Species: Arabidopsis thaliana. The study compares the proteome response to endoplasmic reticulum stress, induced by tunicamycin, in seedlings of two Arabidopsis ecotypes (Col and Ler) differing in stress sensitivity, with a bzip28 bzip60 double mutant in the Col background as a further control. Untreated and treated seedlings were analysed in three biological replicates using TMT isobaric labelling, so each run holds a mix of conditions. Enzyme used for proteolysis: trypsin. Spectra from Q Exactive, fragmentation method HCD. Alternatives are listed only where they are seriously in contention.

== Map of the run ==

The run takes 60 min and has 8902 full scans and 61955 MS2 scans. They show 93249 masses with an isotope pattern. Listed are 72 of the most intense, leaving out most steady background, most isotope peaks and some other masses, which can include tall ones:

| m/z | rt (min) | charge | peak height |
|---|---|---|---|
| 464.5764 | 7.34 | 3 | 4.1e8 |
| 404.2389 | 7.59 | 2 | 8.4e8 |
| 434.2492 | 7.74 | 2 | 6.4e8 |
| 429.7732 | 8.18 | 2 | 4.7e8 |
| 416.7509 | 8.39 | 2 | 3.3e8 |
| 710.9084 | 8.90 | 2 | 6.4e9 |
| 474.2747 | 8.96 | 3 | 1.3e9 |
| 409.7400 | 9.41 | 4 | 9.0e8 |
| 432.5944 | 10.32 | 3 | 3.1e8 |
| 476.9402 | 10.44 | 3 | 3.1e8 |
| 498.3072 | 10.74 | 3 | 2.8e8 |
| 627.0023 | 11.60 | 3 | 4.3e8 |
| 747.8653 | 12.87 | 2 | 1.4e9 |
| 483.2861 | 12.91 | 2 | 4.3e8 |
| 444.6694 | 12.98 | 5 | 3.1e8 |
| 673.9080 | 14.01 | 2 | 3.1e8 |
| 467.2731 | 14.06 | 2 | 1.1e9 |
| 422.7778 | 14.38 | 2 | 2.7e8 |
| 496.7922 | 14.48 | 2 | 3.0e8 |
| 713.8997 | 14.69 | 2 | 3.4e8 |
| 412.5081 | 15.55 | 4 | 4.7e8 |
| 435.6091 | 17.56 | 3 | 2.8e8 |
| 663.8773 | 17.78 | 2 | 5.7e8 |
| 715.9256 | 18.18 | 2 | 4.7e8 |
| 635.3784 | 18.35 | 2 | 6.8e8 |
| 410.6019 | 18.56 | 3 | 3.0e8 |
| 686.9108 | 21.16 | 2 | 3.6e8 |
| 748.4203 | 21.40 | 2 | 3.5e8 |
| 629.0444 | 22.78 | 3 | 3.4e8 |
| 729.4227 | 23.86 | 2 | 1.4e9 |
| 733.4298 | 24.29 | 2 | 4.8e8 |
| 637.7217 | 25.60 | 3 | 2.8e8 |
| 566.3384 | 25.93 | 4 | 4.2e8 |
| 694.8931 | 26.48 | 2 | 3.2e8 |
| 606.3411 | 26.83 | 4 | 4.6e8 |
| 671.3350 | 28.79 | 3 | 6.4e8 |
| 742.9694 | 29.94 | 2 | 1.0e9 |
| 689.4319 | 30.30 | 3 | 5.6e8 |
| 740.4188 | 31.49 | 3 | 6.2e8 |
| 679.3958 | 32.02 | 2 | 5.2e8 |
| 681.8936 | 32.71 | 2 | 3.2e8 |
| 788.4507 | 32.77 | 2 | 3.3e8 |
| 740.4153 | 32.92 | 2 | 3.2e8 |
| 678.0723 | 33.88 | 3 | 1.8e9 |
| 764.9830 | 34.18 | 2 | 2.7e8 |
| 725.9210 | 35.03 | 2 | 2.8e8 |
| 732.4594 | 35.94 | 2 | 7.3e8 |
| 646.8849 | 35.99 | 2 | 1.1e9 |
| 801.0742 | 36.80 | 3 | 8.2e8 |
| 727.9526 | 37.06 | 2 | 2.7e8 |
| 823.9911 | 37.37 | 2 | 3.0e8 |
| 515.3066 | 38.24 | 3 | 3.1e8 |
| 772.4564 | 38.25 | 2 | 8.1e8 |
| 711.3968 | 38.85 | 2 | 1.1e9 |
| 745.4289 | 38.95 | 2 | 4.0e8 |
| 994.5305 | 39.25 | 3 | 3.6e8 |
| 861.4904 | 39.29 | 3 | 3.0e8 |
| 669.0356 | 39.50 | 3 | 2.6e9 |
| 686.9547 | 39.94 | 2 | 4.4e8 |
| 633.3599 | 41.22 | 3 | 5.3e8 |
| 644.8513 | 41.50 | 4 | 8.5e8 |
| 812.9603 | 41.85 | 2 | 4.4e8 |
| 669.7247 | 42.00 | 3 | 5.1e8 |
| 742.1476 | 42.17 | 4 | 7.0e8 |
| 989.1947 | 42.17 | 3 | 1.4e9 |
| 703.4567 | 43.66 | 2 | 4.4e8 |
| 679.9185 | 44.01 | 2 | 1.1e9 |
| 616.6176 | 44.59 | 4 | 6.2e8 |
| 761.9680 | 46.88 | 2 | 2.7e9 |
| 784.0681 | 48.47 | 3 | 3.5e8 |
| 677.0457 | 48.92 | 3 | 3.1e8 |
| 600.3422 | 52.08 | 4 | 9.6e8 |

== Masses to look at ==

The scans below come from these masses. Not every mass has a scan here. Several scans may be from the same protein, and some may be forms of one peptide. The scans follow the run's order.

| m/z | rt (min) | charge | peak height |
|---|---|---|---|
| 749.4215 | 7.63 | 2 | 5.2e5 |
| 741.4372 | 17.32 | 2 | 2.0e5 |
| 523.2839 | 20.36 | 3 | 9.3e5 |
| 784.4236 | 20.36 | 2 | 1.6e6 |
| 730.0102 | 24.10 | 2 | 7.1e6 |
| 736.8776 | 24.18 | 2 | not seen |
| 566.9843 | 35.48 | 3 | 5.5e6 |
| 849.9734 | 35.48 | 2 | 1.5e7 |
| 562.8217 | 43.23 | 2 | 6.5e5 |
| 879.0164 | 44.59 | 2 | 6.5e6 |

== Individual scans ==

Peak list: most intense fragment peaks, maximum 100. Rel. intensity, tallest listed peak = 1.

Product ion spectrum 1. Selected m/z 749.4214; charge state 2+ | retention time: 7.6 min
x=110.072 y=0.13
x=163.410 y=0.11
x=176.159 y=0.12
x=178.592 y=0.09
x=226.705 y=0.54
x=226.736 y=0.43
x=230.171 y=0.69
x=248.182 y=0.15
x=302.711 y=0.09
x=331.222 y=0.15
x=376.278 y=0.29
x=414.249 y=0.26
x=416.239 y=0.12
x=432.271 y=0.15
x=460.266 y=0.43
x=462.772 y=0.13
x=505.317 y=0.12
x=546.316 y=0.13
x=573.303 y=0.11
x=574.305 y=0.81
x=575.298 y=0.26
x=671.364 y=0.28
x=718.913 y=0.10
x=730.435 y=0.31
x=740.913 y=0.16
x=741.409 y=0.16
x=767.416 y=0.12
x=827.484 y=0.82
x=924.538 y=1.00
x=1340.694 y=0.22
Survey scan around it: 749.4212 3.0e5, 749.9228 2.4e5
Ranked matches:
#1 (tmt)-TENPPPQEK(tmt), 90%
Source protein: Probable eukaryotic translation initiation factor 5-2 (At1g77840, Q9S825)
What each peak is:
376.278  y1 +K(tmt)
505.317  y2 +E
730.435  y4 +PQ
827.484  y5 +P
414.249  y5++
924.538  y6 +P
462.772  y6++
331.222  b1 +(tmt)-T
460.266  b2 +E
574.305  b3 +N
671.364  b4 +P
575.298  y8-H2O++
432.271  a2
546.316  a3
740.913  precursor-NH3++
230.171  tag ion
741.409  precursor-NH3++ M+1

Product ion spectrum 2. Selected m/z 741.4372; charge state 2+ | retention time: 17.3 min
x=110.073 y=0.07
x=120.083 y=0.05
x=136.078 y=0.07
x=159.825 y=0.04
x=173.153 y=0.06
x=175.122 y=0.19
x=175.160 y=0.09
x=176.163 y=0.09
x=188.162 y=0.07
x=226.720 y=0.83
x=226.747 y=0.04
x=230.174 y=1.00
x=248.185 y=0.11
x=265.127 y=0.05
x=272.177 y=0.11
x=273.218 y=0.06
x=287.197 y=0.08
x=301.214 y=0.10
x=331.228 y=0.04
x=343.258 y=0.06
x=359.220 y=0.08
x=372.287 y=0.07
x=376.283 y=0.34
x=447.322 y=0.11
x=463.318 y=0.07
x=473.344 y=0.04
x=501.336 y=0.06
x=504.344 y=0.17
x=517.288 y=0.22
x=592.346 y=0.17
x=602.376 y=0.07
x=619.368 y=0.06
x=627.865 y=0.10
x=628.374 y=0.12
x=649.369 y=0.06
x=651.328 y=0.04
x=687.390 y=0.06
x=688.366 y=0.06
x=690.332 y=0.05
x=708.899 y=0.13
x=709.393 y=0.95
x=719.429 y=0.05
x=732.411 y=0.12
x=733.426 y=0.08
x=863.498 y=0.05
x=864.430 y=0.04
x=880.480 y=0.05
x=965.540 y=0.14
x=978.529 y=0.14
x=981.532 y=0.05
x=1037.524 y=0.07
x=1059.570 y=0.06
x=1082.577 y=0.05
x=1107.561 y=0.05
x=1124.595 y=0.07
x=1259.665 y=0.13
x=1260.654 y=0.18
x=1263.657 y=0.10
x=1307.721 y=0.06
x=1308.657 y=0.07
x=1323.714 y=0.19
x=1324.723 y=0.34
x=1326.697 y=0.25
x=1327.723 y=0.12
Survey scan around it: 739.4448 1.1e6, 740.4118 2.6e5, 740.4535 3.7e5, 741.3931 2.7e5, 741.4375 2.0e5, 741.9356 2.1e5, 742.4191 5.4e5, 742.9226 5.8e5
Ranked matches:
#1 (tmt)-GITTFNDQK(tmt), 98%
Source protein: ADP-ribosyl cyclase/cyclic ADP-ribose hydrolase (C24_LOCUS24178, A0A5S9YAD9)
What each peak is:
376.283  y1 +K(tmt)
504.344  y2 +Q
619.368  y3 +D
733.426  y4 +N
880.480  y5 +F
981.532  y6 +T
1082.577  y7 +T
287.197  b1 +(tmt)-G
501.336  b3 +IT
602.376  b4 +T
863.498  b6 +FN
978.529  b7 +D
372.287  a2
473.344  a3
732.411  precursor-H2O++
120.083  immonium F
230.174  tag ion

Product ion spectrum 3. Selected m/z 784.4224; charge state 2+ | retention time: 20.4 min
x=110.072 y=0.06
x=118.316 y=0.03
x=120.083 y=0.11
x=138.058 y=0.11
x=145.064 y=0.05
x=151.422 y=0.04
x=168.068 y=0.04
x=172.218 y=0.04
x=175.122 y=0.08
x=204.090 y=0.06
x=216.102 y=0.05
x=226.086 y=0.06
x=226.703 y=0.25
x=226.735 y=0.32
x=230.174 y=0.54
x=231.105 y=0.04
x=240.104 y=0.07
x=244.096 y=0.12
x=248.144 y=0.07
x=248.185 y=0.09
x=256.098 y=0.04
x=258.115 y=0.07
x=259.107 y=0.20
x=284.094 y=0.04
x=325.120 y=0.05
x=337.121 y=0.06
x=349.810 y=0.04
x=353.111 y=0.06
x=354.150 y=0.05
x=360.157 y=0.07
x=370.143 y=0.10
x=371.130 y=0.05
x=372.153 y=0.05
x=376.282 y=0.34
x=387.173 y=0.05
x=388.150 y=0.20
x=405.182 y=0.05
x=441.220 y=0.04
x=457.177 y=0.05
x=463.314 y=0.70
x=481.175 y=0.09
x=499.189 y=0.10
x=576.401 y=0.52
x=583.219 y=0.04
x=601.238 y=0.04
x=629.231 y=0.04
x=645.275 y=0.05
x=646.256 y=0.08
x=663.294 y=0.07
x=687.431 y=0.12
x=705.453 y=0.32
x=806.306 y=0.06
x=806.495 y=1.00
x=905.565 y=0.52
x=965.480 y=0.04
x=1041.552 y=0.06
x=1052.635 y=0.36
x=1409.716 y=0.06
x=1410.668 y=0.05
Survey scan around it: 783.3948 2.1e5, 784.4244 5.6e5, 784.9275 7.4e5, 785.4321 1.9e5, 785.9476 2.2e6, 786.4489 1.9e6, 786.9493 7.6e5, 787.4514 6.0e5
Ranked matches:
#1 SGNEQFVTELSK(tmt), 99%
Source protein: Dolichyl-diphosphooligosaccharide--protein glycosyltransferase 48 kDa subunit (OST48, Q944K2)
What each peak is:
376.282  y1 +K(tmt)
463.314  y2 +S
576.401  y3 +L
806.495  y5 +TE
905.565  y6 +V
1052.635  y7 +F
145.064  b2 +SG
259.107  b3 +N
388.150  b4 +E
687.431  y4-H2O
370.143  b4-H2O
371.130  b4-NH3
499.189  b5-NH3
645.275  b6-H2O
646.256  b6-NH3
360.157  a4
216.102  NE-CO internal
226.086  NE-H2O internal
231.105  TE internal
240.104  EQ-H2O internal
244.096  NE internal
258.115  EQ internal
354.150  NEQ-H2O internal
372.153  NEQ internal
387.173  EQF-H2O internal
405.182  EQF internal
120.083  immonium F
230.174  tag ion

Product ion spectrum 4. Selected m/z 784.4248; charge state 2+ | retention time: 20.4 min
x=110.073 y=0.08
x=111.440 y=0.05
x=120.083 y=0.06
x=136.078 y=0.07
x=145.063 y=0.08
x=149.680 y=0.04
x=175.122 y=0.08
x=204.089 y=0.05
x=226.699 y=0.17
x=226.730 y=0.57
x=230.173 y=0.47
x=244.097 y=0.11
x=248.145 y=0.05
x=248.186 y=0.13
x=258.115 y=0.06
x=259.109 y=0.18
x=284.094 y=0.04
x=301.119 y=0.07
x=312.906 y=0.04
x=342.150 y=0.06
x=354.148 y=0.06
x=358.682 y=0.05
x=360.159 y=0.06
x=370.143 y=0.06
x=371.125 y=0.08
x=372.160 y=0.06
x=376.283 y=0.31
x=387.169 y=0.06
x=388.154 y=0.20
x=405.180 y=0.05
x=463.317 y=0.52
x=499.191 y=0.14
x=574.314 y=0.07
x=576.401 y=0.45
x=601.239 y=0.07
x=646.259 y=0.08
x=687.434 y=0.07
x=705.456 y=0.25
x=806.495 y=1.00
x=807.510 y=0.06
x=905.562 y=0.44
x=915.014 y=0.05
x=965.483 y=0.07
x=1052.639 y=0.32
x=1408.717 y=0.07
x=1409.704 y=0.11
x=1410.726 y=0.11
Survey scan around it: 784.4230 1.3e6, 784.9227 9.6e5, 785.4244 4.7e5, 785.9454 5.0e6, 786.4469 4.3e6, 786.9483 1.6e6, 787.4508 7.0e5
Same precursor as scan 3 and at about the same time. The peaks in common include that scan's b3, b4, y1, y2, y3, y5, y6 and y7.
Ranked matches:
#1 SGNEQFVTELSK(tmt), 99%
Source protein: Dolichyl-diphosphooligosaccharide--protein glycosyltransferase 48 kDa subunit (OST48, Q944K2)
What each peak is:
376.283  y1 +K(tmt)
463.317  y2 +S
576.401  y3 +L
806.495  y5 +TE
905.562  y6 +V
1052.639  y7 +F
145.063  b2 +SG
259.109  b3 +N
388.154  b4 +E
687.434  y4-H2O
370.143  b4-H2O
371.125  b4-NH3
499.191  b5-NH3
646.259  b6-NH3
360.159  a4
244.097  NE internal
258.115  EQ internal
301.119  GNE internal
354.148  NEQ-H2O internal
372.160  NEQ internal
387.169  EQF-H2O internal
405.180  EQF internal
120.083  immonium F
230.173  tag ion
807.510  y5 M+1

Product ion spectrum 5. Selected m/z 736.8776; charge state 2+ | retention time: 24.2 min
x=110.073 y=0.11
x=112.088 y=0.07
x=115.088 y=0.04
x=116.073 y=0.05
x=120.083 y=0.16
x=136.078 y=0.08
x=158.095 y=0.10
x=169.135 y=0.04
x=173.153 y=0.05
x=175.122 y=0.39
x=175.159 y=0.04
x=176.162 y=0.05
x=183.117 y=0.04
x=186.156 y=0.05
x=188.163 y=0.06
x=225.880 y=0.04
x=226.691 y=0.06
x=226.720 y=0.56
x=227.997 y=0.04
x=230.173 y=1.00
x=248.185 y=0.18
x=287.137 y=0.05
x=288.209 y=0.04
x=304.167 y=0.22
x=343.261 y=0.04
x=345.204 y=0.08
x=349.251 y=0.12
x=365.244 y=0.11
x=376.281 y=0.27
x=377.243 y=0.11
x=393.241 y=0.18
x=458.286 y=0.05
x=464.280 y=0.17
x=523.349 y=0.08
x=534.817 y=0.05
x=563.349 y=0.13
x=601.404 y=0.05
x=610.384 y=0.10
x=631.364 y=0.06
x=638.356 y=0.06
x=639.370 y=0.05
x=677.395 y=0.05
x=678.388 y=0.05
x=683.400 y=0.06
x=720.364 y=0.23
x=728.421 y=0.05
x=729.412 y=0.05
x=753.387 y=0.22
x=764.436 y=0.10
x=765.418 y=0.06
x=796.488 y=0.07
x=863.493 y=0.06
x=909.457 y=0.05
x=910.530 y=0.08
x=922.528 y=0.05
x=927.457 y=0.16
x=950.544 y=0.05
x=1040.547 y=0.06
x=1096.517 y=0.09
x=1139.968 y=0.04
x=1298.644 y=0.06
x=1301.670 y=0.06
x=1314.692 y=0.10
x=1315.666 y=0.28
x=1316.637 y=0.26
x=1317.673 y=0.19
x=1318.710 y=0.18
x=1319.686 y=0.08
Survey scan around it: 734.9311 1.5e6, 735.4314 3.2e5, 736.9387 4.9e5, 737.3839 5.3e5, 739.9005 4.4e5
Ranked matches:
#1 (tmt)-FFNDSSLEER, 99%
Source protein: Ferritin-2, chloroplastic (FER2, Q9SRL5)
What each peak is:
175.122  y1 +R
304.167  y2 +E
720.364  y6
1096.517  y9 +FND
377.243  b1 +(tmt)-F
638.356  b3 +FN
753.387  b4 +D
927.457  b6 +SS
1040.547  b7 +L
1298.644  b9 +EE
158.095  y1-NH3
287.137  y2-NH3
909.457  b6-H2O
349.251  a1
112.088  immonium R-NH3
120.083  immonium F
230.173  tag ion

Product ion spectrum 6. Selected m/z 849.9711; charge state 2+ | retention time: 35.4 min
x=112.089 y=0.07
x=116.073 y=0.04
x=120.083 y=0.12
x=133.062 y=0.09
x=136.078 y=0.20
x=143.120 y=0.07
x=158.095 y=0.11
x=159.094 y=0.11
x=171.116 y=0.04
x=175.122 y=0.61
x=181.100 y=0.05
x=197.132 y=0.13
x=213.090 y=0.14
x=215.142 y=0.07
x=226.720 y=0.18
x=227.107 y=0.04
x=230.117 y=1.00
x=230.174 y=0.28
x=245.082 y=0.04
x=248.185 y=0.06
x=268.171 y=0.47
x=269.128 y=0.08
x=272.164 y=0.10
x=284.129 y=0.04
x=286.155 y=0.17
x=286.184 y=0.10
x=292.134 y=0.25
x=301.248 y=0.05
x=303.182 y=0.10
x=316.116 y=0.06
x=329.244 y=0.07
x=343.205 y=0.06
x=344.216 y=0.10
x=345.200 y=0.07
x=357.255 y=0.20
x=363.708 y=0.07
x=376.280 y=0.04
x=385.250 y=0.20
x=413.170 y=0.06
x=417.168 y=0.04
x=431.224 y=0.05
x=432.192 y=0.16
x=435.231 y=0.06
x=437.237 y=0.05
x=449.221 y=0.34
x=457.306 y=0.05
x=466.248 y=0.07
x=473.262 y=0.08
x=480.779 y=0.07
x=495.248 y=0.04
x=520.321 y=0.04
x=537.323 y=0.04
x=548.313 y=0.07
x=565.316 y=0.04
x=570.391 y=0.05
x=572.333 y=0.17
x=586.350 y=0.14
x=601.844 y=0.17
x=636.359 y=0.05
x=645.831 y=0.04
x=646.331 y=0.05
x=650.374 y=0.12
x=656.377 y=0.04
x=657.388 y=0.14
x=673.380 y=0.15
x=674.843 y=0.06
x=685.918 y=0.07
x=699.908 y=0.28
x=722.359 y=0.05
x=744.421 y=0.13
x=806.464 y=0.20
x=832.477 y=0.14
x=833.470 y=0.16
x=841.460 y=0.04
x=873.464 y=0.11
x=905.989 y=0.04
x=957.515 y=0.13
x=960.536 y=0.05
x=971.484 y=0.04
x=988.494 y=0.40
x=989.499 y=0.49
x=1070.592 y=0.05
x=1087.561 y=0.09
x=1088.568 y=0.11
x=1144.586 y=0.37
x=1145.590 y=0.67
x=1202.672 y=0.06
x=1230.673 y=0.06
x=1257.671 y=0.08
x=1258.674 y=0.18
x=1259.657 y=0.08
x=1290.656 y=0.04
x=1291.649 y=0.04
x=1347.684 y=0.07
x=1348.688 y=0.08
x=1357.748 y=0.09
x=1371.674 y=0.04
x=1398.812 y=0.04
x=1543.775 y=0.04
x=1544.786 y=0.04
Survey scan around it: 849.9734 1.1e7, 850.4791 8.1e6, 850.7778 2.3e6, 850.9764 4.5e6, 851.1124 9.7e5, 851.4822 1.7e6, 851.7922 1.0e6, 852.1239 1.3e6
Ranked matches:
#1 (tmt)-DQVTAEDVGIVIPN, 99%
Source protein: Magnesium-chelatase subunit ChlI-2, chloroplastic (CHLI2, Q5XF33)
What each peak is:
133.062  y1 +N
230.117  y2 +P
343.205  y3 +I
345.200  b1 +(tmt)-D
473.262  b2 +Q
572.333  b3 +V
673.380  b4 +T
744.421  b5 +A
873.464  b6 +E
988.494  b7 +D
1087.561  b8 +V
1144.586  b9 +G
1257.671  b10 +I
213.090  y2-NH3
841.460  precursor-NH3++
272.164  VTA internal
316.116  AED internal
417.168  TAED internal
230.174  tag ion
989.499  b7 M+1
1088.568  b8 M+1

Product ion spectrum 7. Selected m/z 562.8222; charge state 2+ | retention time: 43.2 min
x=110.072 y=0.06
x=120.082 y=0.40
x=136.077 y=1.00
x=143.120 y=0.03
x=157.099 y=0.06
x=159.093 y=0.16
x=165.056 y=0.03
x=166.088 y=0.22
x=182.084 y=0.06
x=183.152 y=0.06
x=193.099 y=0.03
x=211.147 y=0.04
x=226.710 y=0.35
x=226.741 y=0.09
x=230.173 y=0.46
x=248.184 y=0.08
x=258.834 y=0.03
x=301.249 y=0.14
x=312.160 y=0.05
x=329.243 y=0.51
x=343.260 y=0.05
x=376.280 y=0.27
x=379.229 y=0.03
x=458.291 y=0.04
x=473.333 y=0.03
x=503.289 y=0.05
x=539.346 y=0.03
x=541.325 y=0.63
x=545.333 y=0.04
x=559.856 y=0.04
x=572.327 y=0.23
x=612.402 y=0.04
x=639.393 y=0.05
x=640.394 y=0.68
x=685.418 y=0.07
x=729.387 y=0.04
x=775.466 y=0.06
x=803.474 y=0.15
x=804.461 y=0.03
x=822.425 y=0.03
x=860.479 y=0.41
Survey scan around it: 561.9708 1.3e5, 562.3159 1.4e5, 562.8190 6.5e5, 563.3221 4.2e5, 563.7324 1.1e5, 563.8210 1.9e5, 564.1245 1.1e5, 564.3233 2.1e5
Ranked matches:
#1 (tmt)-VPDVYGVF, 99%
Source protein: Dolichyl-diphosphooligosaccharide--protein glycosyltransferase 48 kDa subunit (OST48, Q944K2)
What each peak is:
166.088  y1 +F
329.243  b1 +(tmt)-V
541.325  b3 +PD
640.394  b4 +V
860.479  b6 +YG
301.249  a1
612.402  a4
157.099  GV internal
312.160  PDV internal
120.082  immonium F
136.077  immonium Y
230.173  tag ion

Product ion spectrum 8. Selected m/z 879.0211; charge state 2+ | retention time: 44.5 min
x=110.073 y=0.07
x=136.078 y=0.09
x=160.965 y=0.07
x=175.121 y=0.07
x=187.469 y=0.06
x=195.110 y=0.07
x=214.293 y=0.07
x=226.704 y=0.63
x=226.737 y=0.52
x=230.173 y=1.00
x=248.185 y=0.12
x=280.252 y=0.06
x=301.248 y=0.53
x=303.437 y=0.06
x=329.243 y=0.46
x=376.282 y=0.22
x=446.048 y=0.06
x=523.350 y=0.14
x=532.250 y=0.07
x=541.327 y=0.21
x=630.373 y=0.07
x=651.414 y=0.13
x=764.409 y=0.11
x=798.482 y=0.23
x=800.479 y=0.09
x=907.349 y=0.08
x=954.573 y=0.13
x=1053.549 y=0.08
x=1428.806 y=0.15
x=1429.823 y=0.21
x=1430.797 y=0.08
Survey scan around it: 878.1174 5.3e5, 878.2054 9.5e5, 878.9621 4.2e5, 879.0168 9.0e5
Relative to scan 7, this peptide measures about 632.40 Da heavier. The peaks in common include that scan's b1 and b3. Moved by the same mass: scan 7's y1 to 798.482 (y4 here).
Ranked matches:
#1 (tmt)-VPDVYGVFQFK(tmt), 99%
Source protein: Dolichyl-diphosphooligosaccharide--protein glycosyltransferase 48 kDa subunit (OST48, Q944K2)
What each peak is:
376.282  y1 +K(tmt)
523.350  y2 +F
651.414  y3 +Q
798.482  y4 +F
954.573  y6 +GV
1428.806  y10
329.243  b1 +(tmt)-V
541.327  b3 +PD
301.248  a1
532.250  PDVYG internal
136.078  immonium Y
230.173  tag ion
1429.823  y10 M+1

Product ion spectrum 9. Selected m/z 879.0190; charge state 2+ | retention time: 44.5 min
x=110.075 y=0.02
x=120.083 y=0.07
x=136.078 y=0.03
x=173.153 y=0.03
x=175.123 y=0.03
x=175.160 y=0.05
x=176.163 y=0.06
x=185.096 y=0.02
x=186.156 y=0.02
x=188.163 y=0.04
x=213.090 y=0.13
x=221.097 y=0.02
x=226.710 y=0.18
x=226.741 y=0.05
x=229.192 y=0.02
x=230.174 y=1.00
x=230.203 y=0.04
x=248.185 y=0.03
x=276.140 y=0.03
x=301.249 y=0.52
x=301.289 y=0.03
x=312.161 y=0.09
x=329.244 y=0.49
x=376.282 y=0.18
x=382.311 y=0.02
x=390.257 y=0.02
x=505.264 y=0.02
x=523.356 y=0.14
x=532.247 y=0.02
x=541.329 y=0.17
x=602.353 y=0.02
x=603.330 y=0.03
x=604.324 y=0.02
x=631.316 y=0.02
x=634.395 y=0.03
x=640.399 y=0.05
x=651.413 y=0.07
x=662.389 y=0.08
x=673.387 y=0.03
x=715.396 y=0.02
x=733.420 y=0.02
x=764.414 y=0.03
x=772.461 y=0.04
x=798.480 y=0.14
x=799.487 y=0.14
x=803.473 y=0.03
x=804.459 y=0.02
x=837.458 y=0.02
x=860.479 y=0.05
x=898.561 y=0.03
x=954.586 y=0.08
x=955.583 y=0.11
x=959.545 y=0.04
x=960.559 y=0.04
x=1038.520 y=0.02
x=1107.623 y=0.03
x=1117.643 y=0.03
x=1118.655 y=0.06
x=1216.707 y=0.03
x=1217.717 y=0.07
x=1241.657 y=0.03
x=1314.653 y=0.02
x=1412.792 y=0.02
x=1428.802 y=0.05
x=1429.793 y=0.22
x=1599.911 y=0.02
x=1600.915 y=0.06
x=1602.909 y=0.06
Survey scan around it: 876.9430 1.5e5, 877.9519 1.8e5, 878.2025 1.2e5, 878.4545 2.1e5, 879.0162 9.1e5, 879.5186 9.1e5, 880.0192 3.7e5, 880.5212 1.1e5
The same precursor as scan 8 and at about the same time. The peaks in common include that scan's b1, b3, y1, y2, y3, y4, y6 and y10.
Ranked matches:
#1 (tmt)-VPDVYGVFQFK(tmt), 99%
Source protein: Dolichyl-diphosphooligosaccharide--protein glycosyltransferase 48 kDa subunit (OST48, Q944K2)
What each peak is:
376.282  y1 +K(tmt)
523.356  y2 +F
651.413  y3 +Q
798.480  y4 +F
954.586  y6 +GV
1117.643  y7 +Y
1216.707  y8 +V
1428.802  y10 +PD
329.244  b1 +(tmt)-V
541.329  b3 +PD
640.399  b4 +V
803.473  b5 +Y
860.479  b6 +G
959.545  b7 +V
634.395  y3-NH3
301.249  a1
185.096  PD-CO internal
213.090  PD internal
221.097  YG internal
276.140  FQ internal
312.161  PDV internal
532.247  PDVYG internal
631.316  PDVYGV internal
120.083  immonium F
136.078  immonium Y
230.174  tag ion
799.487  y4 M+1
960.559  b7 M+1

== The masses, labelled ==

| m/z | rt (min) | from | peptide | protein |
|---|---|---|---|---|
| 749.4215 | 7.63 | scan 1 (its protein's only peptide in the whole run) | (tmt)-TENPPPQEK(tmt) | At1g77840 (rests on one peptide) |
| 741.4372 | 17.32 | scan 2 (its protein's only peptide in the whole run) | (tmt)-GITTFNDQK(tmt) | ADP-ribosyl cyclase/cyclic ADP-ribose hydrolase (A0A5S9YAD9) (rests on one peptide) |
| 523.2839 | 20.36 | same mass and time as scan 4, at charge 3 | SGNEQFVTELSK(tmt) | OST48 |
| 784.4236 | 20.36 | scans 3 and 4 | SGNEQFVTELSK(tmt) | OST48 |
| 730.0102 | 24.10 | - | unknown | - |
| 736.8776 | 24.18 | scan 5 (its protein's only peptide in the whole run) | (tmt)-FFNDSSLEER | FER2 (rests on one peptide) |
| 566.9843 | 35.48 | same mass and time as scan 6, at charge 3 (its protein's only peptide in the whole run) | (tmt)-DQVTAEDVGIVIPN | CHLI2 (rests on one peptide) |
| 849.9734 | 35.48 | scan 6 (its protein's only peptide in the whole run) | (tmt)-DQVTAEDVGIVIPN | CHLI2 (rests on one peptide) |
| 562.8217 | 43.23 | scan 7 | (tmt)-VPDVYGVF | OST48 |
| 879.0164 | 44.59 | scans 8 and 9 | (tmt)-VPDVYGVFQFK(tmt) | OST48 |

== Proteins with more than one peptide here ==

- Scans 3, 4, 7, 8 and 9: 3 peptides of Dolichyl-diphosphooligosaccharide--protein glycosyltransferase 48 kDa subunit (OST48, Q944K2). These scans cover residues 272-283 and 368-378 of its 437 residues.